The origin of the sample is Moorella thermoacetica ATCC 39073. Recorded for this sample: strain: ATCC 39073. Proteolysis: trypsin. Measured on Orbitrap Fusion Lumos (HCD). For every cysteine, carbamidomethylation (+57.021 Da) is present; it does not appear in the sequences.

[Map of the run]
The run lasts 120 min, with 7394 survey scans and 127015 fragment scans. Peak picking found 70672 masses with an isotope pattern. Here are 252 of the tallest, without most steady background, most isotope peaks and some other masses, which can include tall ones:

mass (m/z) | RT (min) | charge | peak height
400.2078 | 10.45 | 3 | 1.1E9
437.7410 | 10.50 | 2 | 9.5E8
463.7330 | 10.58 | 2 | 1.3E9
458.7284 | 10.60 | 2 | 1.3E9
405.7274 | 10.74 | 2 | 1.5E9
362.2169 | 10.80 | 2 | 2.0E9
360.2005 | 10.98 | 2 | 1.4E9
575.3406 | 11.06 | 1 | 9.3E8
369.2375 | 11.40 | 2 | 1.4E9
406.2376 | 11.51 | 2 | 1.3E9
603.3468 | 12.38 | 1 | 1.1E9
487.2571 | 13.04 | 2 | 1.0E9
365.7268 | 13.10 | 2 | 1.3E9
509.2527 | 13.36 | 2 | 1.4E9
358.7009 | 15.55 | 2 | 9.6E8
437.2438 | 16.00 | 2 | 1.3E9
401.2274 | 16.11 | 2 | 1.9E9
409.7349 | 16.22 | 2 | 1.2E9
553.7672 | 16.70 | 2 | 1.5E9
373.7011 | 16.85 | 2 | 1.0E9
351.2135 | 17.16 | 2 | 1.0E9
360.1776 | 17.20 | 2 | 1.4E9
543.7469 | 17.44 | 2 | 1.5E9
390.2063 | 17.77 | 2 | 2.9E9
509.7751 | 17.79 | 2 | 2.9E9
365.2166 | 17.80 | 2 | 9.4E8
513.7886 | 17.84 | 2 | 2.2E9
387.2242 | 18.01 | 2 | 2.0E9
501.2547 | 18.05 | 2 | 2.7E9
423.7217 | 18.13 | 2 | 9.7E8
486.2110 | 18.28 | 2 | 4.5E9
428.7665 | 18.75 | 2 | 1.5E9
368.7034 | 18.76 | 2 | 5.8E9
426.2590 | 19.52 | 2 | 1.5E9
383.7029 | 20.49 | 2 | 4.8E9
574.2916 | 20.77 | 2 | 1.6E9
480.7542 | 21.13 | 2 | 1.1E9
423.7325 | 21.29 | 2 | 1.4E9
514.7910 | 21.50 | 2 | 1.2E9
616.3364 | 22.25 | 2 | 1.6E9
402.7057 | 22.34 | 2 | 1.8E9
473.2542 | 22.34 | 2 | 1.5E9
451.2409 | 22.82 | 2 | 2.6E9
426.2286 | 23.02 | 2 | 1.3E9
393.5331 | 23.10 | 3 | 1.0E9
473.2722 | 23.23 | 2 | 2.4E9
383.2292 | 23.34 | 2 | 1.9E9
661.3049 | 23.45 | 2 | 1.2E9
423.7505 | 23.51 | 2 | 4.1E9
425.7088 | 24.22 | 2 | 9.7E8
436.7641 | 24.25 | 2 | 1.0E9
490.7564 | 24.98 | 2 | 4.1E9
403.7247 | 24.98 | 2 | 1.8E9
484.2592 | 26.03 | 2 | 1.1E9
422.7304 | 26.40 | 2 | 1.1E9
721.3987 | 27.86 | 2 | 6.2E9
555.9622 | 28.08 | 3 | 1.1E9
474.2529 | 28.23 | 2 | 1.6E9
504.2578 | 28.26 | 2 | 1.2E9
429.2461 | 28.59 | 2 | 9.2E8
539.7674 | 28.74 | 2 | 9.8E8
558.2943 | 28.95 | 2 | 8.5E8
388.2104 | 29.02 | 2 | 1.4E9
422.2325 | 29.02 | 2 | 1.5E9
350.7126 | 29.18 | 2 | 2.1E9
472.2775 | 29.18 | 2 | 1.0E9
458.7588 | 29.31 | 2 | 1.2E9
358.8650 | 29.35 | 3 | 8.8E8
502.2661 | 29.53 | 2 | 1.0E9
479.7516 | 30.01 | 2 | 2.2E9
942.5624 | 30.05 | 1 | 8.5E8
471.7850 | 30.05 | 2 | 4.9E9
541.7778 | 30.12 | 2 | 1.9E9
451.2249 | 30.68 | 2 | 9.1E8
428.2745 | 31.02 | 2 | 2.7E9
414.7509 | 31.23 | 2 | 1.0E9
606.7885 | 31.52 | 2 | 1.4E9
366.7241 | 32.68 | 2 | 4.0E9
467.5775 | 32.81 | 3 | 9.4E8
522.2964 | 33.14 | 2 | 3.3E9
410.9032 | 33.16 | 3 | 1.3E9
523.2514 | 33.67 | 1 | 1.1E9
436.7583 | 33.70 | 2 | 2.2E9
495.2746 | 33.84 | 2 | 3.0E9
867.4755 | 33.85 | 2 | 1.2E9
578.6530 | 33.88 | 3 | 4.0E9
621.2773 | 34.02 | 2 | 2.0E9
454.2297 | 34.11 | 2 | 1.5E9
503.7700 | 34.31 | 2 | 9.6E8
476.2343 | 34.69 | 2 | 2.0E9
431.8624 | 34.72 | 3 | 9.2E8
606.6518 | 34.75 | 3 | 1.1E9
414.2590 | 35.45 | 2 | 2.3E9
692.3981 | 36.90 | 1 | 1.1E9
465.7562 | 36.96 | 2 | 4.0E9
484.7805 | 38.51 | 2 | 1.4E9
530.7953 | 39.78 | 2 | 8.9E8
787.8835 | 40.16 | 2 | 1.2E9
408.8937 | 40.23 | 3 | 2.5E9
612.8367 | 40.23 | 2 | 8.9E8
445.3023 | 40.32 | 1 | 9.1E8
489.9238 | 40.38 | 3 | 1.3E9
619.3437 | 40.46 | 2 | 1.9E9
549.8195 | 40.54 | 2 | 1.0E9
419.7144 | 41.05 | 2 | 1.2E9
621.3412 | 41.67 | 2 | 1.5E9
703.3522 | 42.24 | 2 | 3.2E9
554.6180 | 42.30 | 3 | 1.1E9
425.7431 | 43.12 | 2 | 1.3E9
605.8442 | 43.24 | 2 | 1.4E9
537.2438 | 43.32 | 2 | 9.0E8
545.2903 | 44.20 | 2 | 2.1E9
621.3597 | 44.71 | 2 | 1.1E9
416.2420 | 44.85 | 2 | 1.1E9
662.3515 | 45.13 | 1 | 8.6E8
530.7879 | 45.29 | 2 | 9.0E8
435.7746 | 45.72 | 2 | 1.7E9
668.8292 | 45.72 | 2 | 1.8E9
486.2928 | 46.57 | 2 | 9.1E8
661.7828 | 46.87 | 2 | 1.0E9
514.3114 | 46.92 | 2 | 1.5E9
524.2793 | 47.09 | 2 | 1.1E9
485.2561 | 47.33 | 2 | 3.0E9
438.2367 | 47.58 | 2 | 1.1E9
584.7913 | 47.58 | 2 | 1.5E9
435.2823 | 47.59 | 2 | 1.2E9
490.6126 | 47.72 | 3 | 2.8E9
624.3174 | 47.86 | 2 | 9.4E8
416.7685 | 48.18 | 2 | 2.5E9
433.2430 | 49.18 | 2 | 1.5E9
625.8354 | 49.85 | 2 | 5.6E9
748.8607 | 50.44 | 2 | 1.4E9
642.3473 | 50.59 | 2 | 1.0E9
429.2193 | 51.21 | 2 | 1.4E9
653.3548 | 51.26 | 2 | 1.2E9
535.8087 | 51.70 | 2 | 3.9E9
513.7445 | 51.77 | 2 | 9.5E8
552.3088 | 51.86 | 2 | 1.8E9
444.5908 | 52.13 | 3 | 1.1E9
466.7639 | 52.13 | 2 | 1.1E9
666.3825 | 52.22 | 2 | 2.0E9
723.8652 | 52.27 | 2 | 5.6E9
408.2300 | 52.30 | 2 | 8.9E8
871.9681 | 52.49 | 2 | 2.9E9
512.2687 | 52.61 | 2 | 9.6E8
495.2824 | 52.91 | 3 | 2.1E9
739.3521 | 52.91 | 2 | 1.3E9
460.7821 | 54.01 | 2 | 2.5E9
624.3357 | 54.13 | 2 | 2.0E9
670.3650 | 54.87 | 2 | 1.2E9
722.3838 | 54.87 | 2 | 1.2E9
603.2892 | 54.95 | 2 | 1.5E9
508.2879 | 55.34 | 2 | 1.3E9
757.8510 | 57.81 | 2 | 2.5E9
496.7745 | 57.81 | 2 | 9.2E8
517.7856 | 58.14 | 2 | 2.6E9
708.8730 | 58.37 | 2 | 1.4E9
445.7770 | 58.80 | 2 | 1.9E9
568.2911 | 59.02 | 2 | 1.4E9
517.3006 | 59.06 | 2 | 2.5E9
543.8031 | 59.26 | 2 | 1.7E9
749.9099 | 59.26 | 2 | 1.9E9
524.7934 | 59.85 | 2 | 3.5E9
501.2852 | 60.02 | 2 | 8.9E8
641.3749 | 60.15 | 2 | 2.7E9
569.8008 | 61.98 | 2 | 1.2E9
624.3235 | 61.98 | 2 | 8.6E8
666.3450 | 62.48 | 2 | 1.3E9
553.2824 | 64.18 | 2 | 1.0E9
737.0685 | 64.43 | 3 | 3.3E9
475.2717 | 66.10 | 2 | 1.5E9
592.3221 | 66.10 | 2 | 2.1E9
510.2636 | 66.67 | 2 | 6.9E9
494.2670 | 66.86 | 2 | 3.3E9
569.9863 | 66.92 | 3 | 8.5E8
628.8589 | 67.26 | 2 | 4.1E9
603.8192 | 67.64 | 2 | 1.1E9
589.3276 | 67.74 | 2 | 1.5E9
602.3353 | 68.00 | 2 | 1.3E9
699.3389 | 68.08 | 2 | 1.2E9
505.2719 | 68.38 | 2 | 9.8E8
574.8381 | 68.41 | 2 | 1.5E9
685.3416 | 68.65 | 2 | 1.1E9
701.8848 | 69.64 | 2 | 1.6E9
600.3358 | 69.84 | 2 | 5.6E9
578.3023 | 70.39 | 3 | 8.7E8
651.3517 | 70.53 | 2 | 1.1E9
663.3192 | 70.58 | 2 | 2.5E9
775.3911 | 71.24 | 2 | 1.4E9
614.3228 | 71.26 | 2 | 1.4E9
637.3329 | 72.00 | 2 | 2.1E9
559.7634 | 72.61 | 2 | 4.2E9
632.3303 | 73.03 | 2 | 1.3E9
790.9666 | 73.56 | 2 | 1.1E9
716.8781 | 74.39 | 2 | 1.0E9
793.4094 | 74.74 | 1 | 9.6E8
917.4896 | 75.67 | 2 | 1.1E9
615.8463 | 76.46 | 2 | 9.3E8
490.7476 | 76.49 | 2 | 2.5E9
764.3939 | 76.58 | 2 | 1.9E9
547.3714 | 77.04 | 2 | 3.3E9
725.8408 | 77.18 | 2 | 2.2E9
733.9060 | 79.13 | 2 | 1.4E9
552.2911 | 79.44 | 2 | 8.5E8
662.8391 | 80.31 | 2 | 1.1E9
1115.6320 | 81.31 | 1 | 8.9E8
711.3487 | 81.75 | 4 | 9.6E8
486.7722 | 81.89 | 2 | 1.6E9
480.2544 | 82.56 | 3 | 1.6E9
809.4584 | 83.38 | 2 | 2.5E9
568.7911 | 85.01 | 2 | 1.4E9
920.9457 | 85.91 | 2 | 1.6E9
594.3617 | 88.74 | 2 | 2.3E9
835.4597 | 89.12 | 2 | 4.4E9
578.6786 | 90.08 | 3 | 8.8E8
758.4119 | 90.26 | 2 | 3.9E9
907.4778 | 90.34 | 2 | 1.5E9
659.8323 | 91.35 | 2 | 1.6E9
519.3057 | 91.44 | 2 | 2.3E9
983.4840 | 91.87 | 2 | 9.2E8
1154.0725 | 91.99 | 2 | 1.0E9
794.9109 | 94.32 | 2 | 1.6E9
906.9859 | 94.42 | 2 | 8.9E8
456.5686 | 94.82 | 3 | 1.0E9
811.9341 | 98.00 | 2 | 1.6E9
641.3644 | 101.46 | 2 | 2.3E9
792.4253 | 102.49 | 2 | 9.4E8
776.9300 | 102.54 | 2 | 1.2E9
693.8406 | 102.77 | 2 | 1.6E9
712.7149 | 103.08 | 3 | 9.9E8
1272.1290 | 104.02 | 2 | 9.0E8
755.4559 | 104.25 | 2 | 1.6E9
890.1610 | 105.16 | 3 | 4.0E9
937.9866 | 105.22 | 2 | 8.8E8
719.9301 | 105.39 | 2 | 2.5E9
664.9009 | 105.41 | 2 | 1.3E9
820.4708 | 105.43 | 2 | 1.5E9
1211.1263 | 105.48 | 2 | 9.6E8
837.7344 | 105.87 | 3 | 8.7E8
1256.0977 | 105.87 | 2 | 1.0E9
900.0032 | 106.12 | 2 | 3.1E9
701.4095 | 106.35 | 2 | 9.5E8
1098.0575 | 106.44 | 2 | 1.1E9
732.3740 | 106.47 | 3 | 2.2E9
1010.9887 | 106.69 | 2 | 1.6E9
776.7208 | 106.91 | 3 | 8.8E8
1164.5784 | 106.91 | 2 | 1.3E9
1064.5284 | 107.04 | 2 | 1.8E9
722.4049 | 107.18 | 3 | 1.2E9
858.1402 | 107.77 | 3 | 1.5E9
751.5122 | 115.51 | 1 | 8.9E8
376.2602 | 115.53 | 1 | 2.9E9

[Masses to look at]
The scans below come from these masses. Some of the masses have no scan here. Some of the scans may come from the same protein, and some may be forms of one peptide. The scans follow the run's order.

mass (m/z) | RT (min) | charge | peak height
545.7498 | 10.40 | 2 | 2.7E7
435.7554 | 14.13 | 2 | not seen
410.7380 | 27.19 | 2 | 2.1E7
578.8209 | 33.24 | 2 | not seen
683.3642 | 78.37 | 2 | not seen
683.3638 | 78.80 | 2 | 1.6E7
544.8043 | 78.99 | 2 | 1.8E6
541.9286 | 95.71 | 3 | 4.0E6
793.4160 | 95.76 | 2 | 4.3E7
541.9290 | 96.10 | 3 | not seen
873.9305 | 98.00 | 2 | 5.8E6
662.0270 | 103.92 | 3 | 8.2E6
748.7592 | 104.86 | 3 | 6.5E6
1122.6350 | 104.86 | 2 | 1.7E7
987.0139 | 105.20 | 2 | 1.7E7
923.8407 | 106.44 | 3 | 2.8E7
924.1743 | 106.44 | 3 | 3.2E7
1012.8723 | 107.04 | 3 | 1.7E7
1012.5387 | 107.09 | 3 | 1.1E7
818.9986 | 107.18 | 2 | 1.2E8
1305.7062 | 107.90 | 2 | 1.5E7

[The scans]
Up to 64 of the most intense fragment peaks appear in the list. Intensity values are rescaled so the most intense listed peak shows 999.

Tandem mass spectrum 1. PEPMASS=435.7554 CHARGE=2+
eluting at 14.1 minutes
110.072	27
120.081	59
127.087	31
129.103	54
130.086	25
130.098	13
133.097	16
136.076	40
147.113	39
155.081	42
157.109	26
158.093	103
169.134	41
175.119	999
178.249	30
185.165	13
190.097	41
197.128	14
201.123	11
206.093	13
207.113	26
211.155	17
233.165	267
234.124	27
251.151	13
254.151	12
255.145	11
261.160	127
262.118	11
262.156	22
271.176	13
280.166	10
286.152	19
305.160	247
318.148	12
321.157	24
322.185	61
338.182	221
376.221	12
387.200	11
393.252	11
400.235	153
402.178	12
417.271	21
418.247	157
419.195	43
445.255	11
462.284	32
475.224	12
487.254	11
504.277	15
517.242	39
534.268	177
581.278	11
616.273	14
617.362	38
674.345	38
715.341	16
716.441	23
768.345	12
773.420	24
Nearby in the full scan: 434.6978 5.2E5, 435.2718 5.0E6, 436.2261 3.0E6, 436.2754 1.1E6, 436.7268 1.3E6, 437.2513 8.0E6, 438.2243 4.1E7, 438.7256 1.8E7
Labelled peaks:
- a2, 127.087
- y1-H2O, 129.103
- y1-NH3, 130.086
- y1, 147.113
- b2, 155.081
- b3, 254.151
- y4, 376.221
- y5-NH3, 487.254
- y5, 504.277
- y6, 617.362
- y7, 716.441
Top candidate: GPVIQAASK 85% or something unlisted 15%

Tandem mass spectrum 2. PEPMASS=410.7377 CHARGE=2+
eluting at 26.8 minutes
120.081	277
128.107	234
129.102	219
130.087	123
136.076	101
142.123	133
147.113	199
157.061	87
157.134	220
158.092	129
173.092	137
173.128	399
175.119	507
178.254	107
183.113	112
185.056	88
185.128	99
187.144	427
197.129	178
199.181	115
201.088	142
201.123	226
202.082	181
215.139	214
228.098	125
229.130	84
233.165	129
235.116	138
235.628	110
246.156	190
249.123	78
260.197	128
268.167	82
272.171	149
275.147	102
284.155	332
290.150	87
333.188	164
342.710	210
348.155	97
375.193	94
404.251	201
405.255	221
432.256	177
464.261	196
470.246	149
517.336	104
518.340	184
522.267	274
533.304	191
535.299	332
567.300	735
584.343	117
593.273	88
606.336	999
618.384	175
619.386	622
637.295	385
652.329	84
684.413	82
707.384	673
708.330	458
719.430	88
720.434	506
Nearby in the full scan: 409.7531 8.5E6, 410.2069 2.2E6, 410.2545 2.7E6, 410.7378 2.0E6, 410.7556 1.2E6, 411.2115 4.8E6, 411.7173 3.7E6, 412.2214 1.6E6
Labelled peaks:
- F immonium, 120.081
- y1-NH3, 158.092
- y1, 175.119
- a2, 187.144
- b2-H2O, 197.129
- b2, 215.139
- y2-NH3, 229.130
- y2, 246.156
- b3-H2O, 268.167
- int(AAF), 290.150
- y4, 464.261
- y5, 535.299
- y6, 606.336
- y7, 707.384
Top candidate: ITAAFAAR 99%
Apparently also in the isolation window: VTTLGSLK, 2+, precursor 409.75. Ions: y1 147.113, b2 201.123, y2 260.197, y4 404.251, y5 517.336, y6 618.384, y7 719.430

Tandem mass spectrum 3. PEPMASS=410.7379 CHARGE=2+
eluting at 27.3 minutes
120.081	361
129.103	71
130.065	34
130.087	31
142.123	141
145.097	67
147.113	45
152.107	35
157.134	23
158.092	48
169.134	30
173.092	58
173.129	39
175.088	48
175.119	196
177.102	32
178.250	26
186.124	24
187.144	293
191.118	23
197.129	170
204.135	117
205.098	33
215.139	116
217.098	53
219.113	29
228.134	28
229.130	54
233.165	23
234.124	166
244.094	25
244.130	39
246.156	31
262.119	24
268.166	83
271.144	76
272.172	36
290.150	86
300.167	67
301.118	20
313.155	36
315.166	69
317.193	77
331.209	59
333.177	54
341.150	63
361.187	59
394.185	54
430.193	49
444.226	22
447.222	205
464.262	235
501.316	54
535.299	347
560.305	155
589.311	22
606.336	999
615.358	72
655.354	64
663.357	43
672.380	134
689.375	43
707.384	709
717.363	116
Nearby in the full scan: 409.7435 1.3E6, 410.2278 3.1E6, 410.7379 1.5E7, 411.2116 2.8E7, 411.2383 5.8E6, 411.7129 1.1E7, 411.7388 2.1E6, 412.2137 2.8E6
Same precursor as scan 2 and at about the same time. The peaks in common include scan 2's b2, y1, y2, y4, y5, y6 and y7.
Labelled peaks:
- F immonium, 120.081
- int(TA-CO), 145.097
- y1-NH3, 158.092
- int(TA), 173.092
- y1, 175.119
- a2, 187.144
- int(AF-CO), 191.118
- b2-H2O, 197.129
- b2, 215.139
- int(AF), 219.113
- y2-NH3, 229.130
- int(TAA), 244.130
- y2, 246.156
- b3-H2O, 268.166
- int(AAF), 290.150
- y3-NH3, 300.167
- y3, 317.193
- int(AAFA), 361.187
- y4, 464.262
- y5, 535.299
- y6-NH3, 589.311
- y6, 606.336
- y7-H2O, 689.375
- y7, 707.384
Top candidate: ITAAFAAR 99%
Apparently also in the isolation window: FGNGIGVR, 2+, precursor 410.23. Ions: b2 205.098, y3 331.209, y5 501.316, y6 615.358, y7 672.380

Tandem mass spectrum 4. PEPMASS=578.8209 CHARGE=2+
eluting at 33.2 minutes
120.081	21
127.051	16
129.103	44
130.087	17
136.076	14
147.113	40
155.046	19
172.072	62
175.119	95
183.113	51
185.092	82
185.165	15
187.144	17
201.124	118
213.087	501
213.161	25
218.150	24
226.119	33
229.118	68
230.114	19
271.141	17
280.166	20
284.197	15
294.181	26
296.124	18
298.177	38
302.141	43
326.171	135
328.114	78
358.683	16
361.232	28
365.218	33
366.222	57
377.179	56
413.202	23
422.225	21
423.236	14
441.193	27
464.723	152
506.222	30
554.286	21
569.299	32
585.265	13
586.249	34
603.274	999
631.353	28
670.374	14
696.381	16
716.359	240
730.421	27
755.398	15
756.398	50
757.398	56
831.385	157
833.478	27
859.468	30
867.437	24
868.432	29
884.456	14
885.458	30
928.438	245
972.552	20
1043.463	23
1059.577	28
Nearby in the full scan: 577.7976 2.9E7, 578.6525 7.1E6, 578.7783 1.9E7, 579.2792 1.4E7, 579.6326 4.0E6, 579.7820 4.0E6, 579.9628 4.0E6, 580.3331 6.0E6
Labelled peaks:
- y1, 175.119
- b2, 185.092
- b3-H2O, 280.166
- b3, 298.177
- y6, 631.353
- y7, 730.421
- y8, 859.468
- y9, 972.552
- y10, 1059.577
Top candidate: PSLEVTGQAVR 85% or something unlisted 15%

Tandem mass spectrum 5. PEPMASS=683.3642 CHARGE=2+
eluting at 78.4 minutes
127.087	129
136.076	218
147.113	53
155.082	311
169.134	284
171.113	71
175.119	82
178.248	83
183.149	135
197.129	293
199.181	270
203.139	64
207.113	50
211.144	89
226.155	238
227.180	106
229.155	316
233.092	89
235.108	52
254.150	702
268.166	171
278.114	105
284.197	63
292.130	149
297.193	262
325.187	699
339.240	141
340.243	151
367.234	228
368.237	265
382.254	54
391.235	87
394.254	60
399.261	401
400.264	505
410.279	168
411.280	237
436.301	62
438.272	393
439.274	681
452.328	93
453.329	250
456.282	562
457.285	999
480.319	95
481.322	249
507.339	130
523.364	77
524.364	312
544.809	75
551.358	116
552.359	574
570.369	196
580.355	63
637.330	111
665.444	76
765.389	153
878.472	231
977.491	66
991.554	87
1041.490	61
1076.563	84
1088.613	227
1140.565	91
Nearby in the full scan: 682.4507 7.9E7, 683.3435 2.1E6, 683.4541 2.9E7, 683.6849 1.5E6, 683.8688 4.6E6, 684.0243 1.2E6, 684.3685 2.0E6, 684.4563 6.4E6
Labelled peaks:
- Y immonium, 136.076
- y1, 175.119
- b2, 278.114
- y9 2+, 544.809
- y5, 637.330
- y6, 765.389
- y7, 878.472
- y8, 991.554
- y9, 1088.613
Top candidate: YNPLLQYGLER 90%

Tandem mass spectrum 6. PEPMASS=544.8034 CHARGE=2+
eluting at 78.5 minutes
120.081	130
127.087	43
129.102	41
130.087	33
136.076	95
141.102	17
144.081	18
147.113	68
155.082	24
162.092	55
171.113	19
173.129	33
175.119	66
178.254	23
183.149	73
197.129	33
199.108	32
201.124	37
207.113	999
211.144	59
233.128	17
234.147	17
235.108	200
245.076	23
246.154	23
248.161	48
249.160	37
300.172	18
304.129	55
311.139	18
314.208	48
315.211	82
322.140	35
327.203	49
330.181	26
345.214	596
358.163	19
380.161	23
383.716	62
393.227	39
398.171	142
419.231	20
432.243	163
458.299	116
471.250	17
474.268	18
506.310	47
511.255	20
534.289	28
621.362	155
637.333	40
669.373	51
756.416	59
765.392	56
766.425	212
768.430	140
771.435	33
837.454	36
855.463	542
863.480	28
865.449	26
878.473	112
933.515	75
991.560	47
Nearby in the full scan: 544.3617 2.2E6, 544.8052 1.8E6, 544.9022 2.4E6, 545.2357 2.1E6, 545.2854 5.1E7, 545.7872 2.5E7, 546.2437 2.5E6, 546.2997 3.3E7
Relative to scan 5, this peptide measures about 277.12 Da lighter. Shared peaks include that scan's y1, y5, y6, y7 and y8.
Labelled peaks:
- Y immonium, 136.076
- y1, 175.119
- a2, 183.149
- b2, 211.144
- y4, 474.268
- y5, 637.333
- y6, 765.392
- b7-NH3, 768.430
- y7, 878.473
- y8, 991.560
Top candidate: PLLQYGLER 80% or something unlisted 20%

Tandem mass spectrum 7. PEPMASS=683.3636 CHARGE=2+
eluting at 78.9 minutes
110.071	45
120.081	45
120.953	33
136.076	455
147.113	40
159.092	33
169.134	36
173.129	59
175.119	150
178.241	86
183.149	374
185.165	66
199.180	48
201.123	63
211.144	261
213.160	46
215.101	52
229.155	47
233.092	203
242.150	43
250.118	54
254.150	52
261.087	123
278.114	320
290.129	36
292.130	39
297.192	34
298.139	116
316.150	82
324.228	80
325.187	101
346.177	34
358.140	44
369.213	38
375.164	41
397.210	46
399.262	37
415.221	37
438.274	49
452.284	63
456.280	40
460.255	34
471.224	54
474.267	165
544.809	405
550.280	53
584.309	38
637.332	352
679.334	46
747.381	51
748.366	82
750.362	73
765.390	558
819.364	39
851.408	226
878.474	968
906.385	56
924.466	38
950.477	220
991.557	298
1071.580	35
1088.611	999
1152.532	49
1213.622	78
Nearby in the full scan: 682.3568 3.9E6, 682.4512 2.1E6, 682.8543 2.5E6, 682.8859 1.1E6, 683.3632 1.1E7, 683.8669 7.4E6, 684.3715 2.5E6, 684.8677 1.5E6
Same precursor as scan 5. The peaks in common include scan 5's b2, y1, y5, y6, y7, y8, y9 and y9 2+.
Labelled peaks:
- Y immonium, 136.076
- y1, 175.119
- int(PL-CO), 183.149
- int(PL), 211.144
- int(LQ), 242.150
- a2, 250.118
- b2-NH3, 261.087
- b2, 278.114
- int(QY), 292.130
- int(PLL), 324.228
- int(NPL), 325.187
- b3-NH3, 358.140
- b3, 375.164
- int(NPLL), 438.274
- int(PLLQ), 452.284
- b4-NH3, 471.224
- y4, 474.267
- y9 2+, 544.809
- b5-NH3, 584.309
- y5, 637.332
- y6-H2O, 747.381
- y6-NH3, 748.366
- y6, 765.390
- y7, 878.474
- y8, 991.557
- y9-NH3, 1071.580
- y9, 1088.611
Top candidate: YNPLLQYGLER 99%

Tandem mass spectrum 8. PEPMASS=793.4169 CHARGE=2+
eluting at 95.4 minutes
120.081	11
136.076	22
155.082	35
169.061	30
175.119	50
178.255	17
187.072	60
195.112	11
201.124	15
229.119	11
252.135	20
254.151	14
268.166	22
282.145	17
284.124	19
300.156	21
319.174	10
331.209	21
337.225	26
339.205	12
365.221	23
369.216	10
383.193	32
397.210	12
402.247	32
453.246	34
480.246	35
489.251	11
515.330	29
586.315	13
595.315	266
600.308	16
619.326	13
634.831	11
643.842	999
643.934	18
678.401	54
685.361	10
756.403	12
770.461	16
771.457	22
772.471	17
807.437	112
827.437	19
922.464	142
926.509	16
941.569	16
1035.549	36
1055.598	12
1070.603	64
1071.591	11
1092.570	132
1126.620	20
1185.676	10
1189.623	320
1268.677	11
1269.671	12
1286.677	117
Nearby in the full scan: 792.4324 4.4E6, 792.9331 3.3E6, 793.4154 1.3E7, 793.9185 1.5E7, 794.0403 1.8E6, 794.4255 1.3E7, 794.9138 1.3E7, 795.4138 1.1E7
Labelled peaks:
- Y immonium, 136.076
- int(PG), 155.082
- b2-H2O, 169.061
- y1, 175.119
- b2, 187.072
- int(PP), 195.112
- int(ID-CO), 201.124
- int(ID), 229.119
- int(PPG), 252.135
- int(GLP), 268.166
- b3-H2O, 282.145
- b3, 300.156
- y3, 331.209
- int(GLPP), 365.221
- a4, 369.216
- int(PGID), 383.193
- b4, 397.210
- y4, 402.247
- int(PPGID), 480.246
- y5, 515.330
- y11-H2O 2+, 586.315
- y11 2+, 595.315
- y12-H2O 2+, 634.831
- y12 2+, 643.842
- y6, 678.401
- y7, 807.437
- y8, 922.464
- y9, 1035.549
- y10, 1092.570
- y11, 1189.623
- y12-H2O, 1268.677
- y12-H2O isotope, 1269.671
- y12, 1286.677
Top candidate: EGLPPGIDEYLAGVR 99%

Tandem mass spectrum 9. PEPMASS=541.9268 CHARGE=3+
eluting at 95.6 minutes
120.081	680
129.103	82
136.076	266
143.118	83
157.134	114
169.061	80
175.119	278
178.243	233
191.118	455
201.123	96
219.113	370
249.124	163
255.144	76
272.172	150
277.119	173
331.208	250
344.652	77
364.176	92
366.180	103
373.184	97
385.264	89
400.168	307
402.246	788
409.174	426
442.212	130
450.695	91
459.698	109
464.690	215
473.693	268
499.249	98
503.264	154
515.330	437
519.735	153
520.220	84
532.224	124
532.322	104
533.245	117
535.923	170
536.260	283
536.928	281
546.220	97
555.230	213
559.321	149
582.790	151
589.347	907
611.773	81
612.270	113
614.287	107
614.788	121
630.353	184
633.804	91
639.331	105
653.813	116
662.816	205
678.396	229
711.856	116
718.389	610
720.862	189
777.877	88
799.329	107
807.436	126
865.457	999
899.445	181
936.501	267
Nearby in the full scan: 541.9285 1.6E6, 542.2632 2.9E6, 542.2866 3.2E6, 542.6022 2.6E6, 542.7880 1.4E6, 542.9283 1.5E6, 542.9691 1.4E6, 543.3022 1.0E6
Against scan 8, the neutral mass is about 37.94 Da heavier. Shared peaks include scan 8's y1, y3, y4, y5, y6 and y7. Moved by the same mass, divided by the ion's charge: scan 8's y11 2+ to 614.287, y12 2+ to 662.816.
Labelled peaks:
- Y immonium, 136.076
- b2-H2O, 169.061
- y1, 175.119
- y3, 331.208
- y4, 402.246
- y12 3+, 442.212
- y5, 515.330
- parent-H2O 3+, 535.923
- parent-H2O 3+ isotope, 536.260
- y11 2+, 614.287
- y11 2+ isotope, 614.788
- y12-H2O 2+, 653.813
- y12 2+, 662.816
- y6, 678.396
- b8-H2O, 799.329
- y7, 807.436
Top candidate: EGLPPGIDEYLAGVR with a calcium ion in place of two protons (+37.947 Da) (unlocalised) 90%

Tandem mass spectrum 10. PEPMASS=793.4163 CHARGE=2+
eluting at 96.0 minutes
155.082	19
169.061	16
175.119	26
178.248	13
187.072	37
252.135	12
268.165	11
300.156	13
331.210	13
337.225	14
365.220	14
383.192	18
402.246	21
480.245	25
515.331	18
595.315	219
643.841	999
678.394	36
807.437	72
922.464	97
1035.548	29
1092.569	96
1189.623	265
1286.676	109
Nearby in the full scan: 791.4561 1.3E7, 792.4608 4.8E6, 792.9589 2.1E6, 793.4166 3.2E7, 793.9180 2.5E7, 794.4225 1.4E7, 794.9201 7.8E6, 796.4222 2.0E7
Same precursor as scan 8. The peaks in common include scan 8's y7, y8, y9, y10, y11, y11 2+, y12 and y12 2+.
Labelled peaks:
- int(PG), 155.082
- b2-H2O, 169.061
- y1, 175.119
- b2, 187.072
- int(PPG), 252.135
- int(GLP), 268.165
- b3, 300.156
- y3, 331.210
- int(GLPP), 365.220
- int(PGID), 383.192
- y4, 402.246
- int(PPGID), 480.245
- y5, 515.331
- y11 2+, 595.315
- y12 2+, 643.841
- y6, 678.394
- y7, 807.437
- y8, 922.464
- y9, 1035.548
- y10, 1092.569
- y11, 1189.623
- y12, 1286.676
Top candidate: EGLPPGIDEYLAGVR 99%

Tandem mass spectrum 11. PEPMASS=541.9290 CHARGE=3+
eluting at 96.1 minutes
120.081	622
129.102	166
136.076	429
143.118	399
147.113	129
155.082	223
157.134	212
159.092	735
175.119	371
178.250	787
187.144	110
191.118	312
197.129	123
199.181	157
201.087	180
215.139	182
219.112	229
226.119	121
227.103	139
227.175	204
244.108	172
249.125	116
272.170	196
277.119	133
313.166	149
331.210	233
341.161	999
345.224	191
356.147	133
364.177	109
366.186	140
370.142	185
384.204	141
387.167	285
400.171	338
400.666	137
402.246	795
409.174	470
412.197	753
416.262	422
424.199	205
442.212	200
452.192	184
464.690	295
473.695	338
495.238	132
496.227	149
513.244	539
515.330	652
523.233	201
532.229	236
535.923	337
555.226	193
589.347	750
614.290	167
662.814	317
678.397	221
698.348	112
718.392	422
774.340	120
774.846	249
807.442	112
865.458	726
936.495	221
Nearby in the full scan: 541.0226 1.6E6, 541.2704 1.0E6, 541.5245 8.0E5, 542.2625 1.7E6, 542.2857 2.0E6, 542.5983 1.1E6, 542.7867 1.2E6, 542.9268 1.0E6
The same precursor as scan 9. Recurring here: scan 9's y3, y4, y5, y6, y7, y11 2+, y12 2+ and y12 3+.
Labelled peaks:
- Y immonium, 136.076
- y1, 175.119
- y3, 331.210
- y4, 402.246
- y12 3+, 442.212
- y5, 515.330
- parent-H2O 3+, 535.923
- y11 2+, 614.290
- y12 2+, 662.814
- y6, 678.397
- y7, 807.442
Top candidate: EGLPPGIDEYLAGVR plus a calcium ion in place of two protons (+37.947 Da), site not determined 90%

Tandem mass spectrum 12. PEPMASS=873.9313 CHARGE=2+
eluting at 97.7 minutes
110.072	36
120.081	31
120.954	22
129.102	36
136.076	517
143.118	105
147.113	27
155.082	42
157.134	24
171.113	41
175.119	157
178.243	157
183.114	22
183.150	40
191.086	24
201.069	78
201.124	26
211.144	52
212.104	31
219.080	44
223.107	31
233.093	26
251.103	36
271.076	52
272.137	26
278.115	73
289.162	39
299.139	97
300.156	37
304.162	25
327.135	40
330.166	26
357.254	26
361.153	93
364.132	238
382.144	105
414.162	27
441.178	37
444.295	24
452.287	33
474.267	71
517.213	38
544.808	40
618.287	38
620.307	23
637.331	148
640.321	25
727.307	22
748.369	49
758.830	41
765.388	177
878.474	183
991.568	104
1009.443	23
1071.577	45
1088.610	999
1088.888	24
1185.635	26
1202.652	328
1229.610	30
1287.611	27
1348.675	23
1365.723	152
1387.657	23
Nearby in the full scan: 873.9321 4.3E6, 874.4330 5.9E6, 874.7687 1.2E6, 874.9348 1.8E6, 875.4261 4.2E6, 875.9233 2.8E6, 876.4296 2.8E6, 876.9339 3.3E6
Against scan 5, this peptide measures about 381.13 Da heavier. Recurring here: scan 5's y1, y5, y6, y7, y9 and y9 2+.
Labelled peaks:
- Y immonium, 136.076
- int(GL-CO), 143.118
- int(GL), 171.113
- y1, 175.119
- int(PL-CO), 183.150
- a2, 191.086
- b2-H2O, 201.069
- int(PL), 211.144
- int(NP), 212.104
- b2, 219.080
- int(SY-CO), 223.107
- int(SY-H2O), 233.093
- int(SY), 251.103
- int(YN), 278.115
- int(YY-CO), 299.139
- int(GLE), 300.156
- y2, 304.162
- int(YY), 327.135
- b3-H2O, 364.132
- b3, 382.144
- int(YYN), 441.178
- int(PLLQ), 452.287
- y4, 474.267
- y9 2+, 544.808
- y5-NH3, 620.307
- y5, 637.331
- y6-NH3, 748.369
- y6, 765.388
- y7, 878.474
- y9-NH3, 1071.577
- y9, 1088.610
- y10-NH3, 1185.635
- y10, 1202.652
- y11, 1365.723
Top candidate: MSYYNPLLQYGLER 99%

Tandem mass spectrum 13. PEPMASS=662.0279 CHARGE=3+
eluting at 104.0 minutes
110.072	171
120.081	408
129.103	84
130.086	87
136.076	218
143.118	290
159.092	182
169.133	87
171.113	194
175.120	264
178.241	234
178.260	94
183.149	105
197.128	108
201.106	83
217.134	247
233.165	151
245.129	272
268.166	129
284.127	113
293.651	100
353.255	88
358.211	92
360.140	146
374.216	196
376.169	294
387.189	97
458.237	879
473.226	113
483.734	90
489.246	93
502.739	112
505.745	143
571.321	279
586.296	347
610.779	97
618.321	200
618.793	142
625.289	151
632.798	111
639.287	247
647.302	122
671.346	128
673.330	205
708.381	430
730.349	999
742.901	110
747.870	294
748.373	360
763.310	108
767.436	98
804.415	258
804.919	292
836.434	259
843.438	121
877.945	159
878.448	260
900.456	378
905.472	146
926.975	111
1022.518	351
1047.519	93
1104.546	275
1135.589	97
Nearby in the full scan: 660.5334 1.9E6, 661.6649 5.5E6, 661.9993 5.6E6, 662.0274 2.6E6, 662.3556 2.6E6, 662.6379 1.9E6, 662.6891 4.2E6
Labelled peaks:
- F immonium, 120.081
- a2, 143.118
- b2, 171.113
- y1, 175.120
- y4 2+, 245.129
- int(PLG), 268.166
- y5 2+, 293.651
- y3, 374.216
- b4, 387.189
- y4, 489.246
- y5, 586.296
- y6, 673.330
- y7, 730.349
- y15 2+, 742.901
- b8, 767.436
- y8, 843.438
- y9, 900.456
- y10, 1047.519
- y11, 1104.546
Top candidate: AVTDLPLGIGFGIGSPDQAR 90%

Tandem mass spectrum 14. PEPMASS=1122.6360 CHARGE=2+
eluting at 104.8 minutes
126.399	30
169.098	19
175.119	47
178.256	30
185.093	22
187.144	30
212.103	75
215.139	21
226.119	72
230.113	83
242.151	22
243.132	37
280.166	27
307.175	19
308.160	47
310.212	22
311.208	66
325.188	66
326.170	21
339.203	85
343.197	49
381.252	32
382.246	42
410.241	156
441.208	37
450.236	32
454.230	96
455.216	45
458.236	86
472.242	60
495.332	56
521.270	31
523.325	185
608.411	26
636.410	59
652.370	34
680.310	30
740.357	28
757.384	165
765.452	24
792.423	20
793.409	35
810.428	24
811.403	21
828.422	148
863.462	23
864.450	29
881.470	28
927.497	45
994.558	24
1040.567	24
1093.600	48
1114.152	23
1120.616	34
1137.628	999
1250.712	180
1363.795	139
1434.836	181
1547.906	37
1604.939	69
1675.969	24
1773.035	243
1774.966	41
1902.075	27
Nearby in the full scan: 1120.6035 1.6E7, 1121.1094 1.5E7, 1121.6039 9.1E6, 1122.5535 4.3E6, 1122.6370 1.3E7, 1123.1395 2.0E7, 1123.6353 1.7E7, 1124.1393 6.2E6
Labelled peaks:
- int(PA), 169.098
- y1, 175.119
- int(TL-CO), 187.144
- b2-H2O, 212.103
- int(TL), 215.139
- int(PAG), 226.119
- b2, 230.113
- int(AGL), 242.151
- int(LE), 243.132
- int(PLV), 310.212
- b3-H2O, 325.188
- b3-NH3, 326.170
- int(PAGL), 339.203
- b3, 343.197
- int(PLVA), 381.252
- int(PAGLA), 410.241
- y4-NH3, 441.208
- b4-H2O, 454.230
- b4-NH3, 455.216
- y4, 458.236
- b4, 472.242
- int(PAGLAL), 523.325
- y7-NH3, 740.357
- y7, 757.384
- y15-H2O 2+, 765.452
- b8-H2O, 792.423
- b8-NH3, 793.409
- b8, 810.428
- y8-NH3, 811.403
- y8, 828.422
- b9-H2O, 863.462
- b9-NH3, 864.450
- b9, 881.470
- y9, 927.497
- b10, 994.558
- y10, 1040.567
- y11, 1137.628
- y12, 1250.712
- y13, 1363.795
- y14, 1434.836
- y15, 1547.906
- y16, 1604.939
- y17, 1675.969
- y18, 1773.035
- y19, 1902.075
Top candidate: QTLEPAGLALIPLVAPTTPGER 99%

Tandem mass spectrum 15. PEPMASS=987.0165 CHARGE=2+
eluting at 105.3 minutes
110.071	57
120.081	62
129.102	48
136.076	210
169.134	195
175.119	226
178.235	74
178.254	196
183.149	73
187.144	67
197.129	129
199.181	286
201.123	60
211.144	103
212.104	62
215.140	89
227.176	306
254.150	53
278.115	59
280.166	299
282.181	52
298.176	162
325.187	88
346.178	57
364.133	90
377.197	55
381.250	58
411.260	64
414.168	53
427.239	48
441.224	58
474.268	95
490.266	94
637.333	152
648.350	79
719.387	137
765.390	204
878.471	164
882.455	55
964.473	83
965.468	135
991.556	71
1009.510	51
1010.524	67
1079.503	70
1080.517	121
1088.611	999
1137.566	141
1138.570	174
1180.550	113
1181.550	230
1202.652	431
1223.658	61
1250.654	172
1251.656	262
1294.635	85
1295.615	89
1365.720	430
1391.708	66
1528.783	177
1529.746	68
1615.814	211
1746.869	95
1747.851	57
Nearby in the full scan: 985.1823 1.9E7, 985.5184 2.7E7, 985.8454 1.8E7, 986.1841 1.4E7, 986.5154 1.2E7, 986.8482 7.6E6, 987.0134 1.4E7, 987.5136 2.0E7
Against scan 12, this peptide measures about 226.17 Da heavier. The peaks in common include scan 12's y1, y4, y5, y6, y7, y9, y10 and y11.
Labelled peaks:
- Y immonium, 136.076
- y1, 175.119
- int(PL-CO), 183.149
- a2, 199.181
- int(PL), 211.144
- int(NP), 212.104
- b2, 227.176
- int(YN), 278.115
- int(NPL), 325.187
- int(SYY), 414.168
- b4-H2O, 427.239
- y4, 474.268
- y5, 637.333
- y6, 765.390
- y7, 878.471
- y8, 991.556
- y9, 1088.611
- y10, 1202.652
- y11, 1365.720
- y12, 1528.783
- y13, 1615.814
- y14, 1746.869
Top candidate: ILMSYYNPLLQYGLER 99%

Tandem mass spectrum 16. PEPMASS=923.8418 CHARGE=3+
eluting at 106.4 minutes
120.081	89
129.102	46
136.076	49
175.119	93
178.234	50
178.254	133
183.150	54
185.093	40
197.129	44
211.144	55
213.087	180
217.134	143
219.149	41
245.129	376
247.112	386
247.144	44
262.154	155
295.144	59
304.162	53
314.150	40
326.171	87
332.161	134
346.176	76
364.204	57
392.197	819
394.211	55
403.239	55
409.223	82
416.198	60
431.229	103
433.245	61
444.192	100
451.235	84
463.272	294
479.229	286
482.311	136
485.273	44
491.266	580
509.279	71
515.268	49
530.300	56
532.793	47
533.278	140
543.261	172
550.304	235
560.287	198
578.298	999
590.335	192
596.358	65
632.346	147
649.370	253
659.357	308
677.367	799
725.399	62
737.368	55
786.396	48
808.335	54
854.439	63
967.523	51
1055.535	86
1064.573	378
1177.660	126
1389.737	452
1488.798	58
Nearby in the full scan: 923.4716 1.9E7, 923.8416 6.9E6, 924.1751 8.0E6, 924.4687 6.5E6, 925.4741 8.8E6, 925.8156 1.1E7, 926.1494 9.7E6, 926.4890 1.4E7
Labelled peaks:
- y1, 175.119
- b2-H2O, 197.129
- y4, 482.311
- y9 2+, 532.793
- y5, 596.358
- y6, 725.399
- y7, 854.439
- y8, 967.523
- b12, 1055.535
- y9, 1064.573
- y10, 1177.660
- y12, 1389.737
- y13, 1488.798
Top candidate: LTADLAAAGVDGLIVPDLPLEENPPLR 90%

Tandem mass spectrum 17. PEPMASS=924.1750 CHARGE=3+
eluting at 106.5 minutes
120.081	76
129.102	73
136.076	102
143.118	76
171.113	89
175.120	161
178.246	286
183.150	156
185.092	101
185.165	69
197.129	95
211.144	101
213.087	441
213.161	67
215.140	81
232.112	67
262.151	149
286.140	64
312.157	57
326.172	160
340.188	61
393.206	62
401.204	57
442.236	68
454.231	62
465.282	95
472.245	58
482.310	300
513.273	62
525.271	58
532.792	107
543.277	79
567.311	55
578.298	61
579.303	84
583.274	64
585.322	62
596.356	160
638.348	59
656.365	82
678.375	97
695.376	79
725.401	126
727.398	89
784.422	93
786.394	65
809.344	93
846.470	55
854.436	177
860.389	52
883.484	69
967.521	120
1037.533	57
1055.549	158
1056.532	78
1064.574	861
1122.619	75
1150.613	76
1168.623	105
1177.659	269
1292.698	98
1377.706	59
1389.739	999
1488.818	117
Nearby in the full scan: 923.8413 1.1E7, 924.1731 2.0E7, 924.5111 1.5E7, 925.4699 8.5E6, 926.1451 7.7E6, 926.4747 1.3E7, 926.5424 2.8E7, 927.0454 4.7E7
Labelled peaks:
- int(GL-CO), 143.118
- int(GL), 171.113
- y1, 175.120
- int(LP-CO), 183.150
- int(PD-CO), 185.092
- int(IV-CO), 185.165
- b2-H2O, 197.129
- int(LP), 211.144
- int(PD), 213.087
- int(IV), 213.161
- b2, 215.140
- int(DGL), 286.140
- int(VPD), 312.157
- int(PDL), 326.172
- int(PLE), 340.188
- b4, 401.204
- y4-NH3, 465.282
- y4, 482.310
- y9 2+, 532.792
- b6-H2O, 567.311
- int(PLEEN), 583.274
- b6, 585.322
- y5, 596.356
- b7-H2O, 638.348
- b7, 656.365
- y12 2+, 695.376
- y6, 725.401
- b8, 727.398
- b9, 784.422
- y7, 854.436
- b10, 883.484
- y8, 967.521
- b12-H2O, 1037.533
- b12, 1055.549
- y9, 1064.574
- b13-H2O, 1150.613
- b13, 1168.623
- y10, 1177.659
- y11, 1292.698
- y12, 1389.739
- y13, 1488.818
Top candidate: LTADLAAAGVDGLIVPDLPLEENPPLR picked at isotope +1 98%

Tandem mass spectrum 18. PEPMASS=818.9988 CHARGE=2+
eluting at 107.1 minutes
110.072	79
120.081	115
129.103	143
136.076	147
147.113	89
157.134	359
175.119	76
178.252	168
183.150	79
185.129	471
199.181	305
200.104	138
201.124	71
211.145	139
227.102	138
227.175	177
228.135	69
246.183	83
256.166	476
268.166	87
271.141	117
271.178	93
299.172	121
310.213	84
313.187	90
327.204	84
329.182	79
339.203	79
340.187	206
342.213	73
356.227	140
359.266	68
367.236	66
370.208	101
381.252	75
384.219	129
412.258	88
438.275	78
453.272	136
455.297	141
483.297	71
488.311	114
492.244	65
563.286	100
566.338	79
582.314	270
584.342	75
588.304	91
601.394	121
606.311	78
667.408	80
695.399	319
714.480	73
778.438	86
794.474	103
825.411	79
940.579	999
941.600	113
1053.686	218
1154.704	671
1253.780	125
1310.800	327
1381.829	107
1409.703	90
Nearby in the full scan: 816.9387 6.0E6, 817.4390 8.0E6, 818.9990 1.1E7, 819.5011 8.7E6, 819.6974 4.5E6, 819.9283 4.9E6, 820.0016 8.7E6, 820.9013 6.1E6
Labelled peaks:
- y1-H2O, 129.103
- y1, 147.113
- a2, 157.134
- int(LP-CO), 183.150
- b2, 185.129
- int(IL-CO), 199.181
- int(AAG), 200.104
- int(VT), 201.124
- int(LP), 211.145
- int(PE), 227.102
- int(IL), 227.175
- int(AGV), 228.135
- y2, 246.183
- b3, 256.166
- int(AAGV), 299.172
- int(LAAG), 313.187
- b4, 327.204
- int(AGVT), 329.182
- int(LPE), 340.187
- y3, 359.266
- b5, 384.219
- int(LPEI), 453.272
- a6, 455.297
- b6, 483.297
- y4, 488.311
- b7-H2O, 566.338
- int(PEILE), 582.314
- b7, 584.342
- y5, 601.394
- int(PEILEL), 695.399
- y6, 714.480
- b9, 794.474
- y8, 940.579
- y10, 1154.704
- y11, 1253.780
- y12, 1310.800
- y13, 1381.829
Top candidate: ALAAGVTLPEILELVK 99%

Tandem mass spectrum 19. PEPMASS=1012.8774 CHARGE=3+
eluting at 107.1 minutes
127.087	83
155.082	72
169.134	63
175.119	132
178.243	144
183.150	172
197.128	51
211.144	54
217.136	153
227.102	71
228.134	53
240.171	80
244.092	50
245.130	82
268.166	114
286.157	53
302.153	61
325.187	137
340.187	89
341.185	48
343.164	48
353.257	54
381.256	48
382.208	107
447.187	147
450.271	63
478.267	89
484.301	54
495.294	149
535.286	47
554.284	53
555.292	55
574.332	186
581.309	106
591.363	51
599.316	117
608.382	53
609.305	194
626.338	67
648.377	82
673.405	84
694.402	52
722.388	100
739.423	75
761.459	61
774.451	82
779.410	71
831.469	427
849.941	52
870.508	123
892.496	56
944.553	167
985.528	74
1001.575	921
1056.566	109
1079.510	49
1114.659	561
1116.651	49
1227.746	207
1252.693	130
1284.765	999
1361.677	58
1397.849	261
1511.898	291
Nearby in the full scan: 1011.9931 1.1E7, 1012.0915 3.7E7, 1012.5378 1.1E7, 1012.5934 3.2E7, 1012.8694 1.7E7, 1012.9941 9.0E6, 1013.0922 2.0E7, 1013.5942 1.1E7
Labelled peaks:
- y17 2+, 849.941
- y9, 870.508
- y10, 985.528
- y11, 1056.566
- y13, 1252.693
Top candidate: ELAGAGVDLIELGVPFSDPVADGPVIQAASK picked at isotope +1 60% or something unlisted 40%

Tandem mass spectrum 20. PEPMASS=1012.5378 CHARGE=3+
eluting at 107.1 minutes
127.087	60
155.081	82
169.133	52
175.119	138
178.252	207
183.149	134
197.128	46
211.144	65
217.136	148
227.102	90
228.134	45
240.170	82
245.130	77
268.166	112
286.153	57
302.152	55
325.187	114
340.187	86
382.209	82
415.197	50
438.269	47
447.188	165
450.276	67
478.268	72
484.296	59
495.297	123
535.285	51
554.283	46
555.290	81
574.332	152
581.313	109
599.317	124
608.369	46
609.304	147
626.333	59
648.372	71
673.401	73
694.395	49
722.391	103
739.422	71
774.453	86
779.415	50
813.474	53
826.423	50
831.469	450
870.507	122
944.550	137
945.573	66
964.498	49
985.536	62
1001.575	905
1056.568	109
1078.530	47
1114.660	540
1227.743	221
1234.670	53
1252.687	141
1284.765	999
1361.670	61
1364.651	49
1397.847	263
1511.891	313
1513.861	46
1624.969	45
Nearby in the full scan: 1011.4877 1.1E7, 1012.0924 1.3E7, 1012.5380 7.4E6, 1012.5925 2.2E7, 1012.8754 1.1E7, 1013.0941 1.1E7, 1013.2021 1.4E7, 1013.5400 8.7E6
Labelled peaks:
- y8, 813.474
- b9, 826.423
- y9, 870.507
- y10, 985.536
- y11, 1056.568
- y13-H2O, 1234.670
- y13, 1252.687
Top candidate: ELAGAGVDLIELGVPFSDPVADGPVIQAASK 60% or something unlisted 40%
Apparently also in the isolation window: MLGPINLGLLGLGTVGSGVVR, 2+, precursor 1012.09. Ions: y1 175.119, b2 245.130, b3 302.152, y6 574.332, b6 626.333, y7 673.401, y9 831.469, y10 944.550, y11 1001.575, y12 1114.660, y13 1227.743, y14 1284.765, y15 1397.847, y16 1511.891, y17 1624.969

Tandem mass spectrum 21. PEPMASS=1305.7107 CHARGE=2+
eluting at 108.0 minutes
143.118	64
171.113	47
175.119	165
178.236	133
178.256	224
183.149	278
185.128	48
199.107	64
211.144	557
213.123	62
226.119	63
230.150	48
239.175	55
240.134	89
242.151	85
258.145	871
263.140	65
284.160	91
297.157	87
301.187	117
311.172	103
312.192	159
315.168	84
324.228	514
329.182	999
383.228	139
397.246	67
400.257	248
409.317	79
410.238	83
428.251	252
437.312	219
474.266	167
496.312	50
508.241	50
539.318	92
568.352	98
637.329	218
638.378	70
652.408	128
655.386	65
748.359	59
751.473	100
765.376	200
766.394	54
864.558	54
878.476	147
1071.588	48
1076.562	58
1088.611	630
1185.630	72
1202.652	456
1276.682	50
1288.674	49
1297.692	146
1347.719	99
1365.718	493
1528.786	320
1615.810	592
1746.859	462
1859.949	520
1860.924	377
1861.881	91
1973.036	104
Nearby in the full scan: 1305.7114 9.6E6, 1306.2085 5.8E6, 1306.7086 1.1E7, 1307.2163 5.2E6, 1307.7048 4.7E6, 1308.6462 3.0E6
Relative to scan 15, the neutral mass is about 637.39 Da heavier. Shared peaks include that scan's y5, y7, y9, y10, y11, y12, y13 and y14. Shifted by that mass: scan 15's b2 to 864.558 (b9 here).
Labelled peaks:
- int(GL-CO), 143.118
- int(GL), 171.113
- y1, 175.119
- int(PL-CO), 183.149
- int(LA), 185.128
- int(PL), 211.144
- a3, 230.150
- b3-H2O, 240.134
- int(LQ), 242.151
- b3, 258.145
- a4, 301.187
- b4-H2O, 311.172
- int(PLI), 324.228
- b4, 329.182
- a5, 400.257
- b5-H2O, 410.238
- b5, 428.251
- int(PLIL), 437.312
- y4, 474.266
- int(PLILM), 568.352
- y5, 637.329
- b7, 638.378
- int(PLILMS), 655.386
- y6-NH3, 748.359
- b8, 751.473
- b9, 864.558
- y7, 878.476
- y9-NH3, 1071.588
- y9, 1088.611
- y10-NH3, 1185.630
- y10, 1202.652
- y11-H2O, 1347.719
- y11, 1365.718
- y12, 1528.786
- y13, 1615.810
- y14, 1746.859
- y15, 1859.949
- y16, 1973.036
Top candidate: SGLAVPLILMSYYNPLLQYGLER 99%

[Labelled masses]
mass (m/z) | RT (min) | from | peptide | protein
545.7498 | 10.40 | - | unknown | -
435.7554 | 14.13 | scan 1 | GPVIQAASK | trpA
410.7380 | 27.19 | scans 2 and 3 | ITAAFAAR | trpA
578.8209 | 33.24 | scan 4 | PSLEVTGQAVR | trpA
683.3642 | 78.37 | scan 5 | YNPLLQYGLER | trpA
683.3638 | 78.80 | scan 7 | YNPLLQYGLER | trpA
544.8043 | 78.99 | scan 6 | PLLQYGLER (uncertain) | trpA, if the peptide is right
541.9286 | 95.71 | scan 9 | EGLPPGIDEYLAGVR and a calcium ion in place of two protons (+37.947 Da), position not fixed by the fragments | trpA
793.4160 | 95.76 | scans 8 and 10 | EGLPPGIDEYLAGVR | trpA
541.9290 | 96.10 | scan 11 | EGLPPGIDEYLAGVR with a calcium ion in place of two protons (+37.947 Da); the site is not settled | trpA
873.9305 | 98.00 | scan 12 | MSYYNPLLQYGLER | trpA
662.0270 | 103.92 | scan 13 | AVTDLPLGIGFGIGSPDQAR | trpA
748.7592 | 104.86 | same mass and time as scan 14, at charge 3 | QTLEPAGLALIPLVAPTTPGER | trpA
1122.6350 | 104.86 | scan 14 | QTLEPAGLALIPLVAPTTPGER | trpA
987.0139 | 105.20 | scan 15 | ILMSYYNPLLQYGLER | trpA
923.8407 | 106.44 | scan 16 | LTADLAAAGVDGLIVPDLPLEENPPLR | trpA
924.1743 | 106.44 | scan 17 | LTADLAAAGVDGLIVPDLPLEENPPLR picked at isotope +1 | trpA
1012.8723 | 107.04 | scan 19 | ELAGAGVDLIELGVPFSDPVADGPVIQAASK picked at isotope +1 (uncertain) | trpA, if the peptide is right
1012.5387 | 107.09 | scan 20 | ELAGAGVDLIELGVPFSDPVADGPVIQAASK (uncertain) | trpA, if the peptide is right
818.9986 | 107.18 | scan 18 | ALAAGVTLPEILELVK | trpA
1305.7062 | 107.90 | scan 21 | SGLAVPLILMSYYNPLLQYGLER | trpA

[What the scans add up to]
- Scans 1, 2, 3, 4, 5, 7, 8, 9, 10, 11, 12, 13, 14, 15, 16, 17, 18 and 21: 12 peptides of Tryptophan synthase alpha chain (trpA, Q2RIU0). These scans cover residues 6-13, 30-40, 63-71, 73-88, 92-163 and 188-222 of its 260 residues. Scans 6, 19 and 20 may belong here too.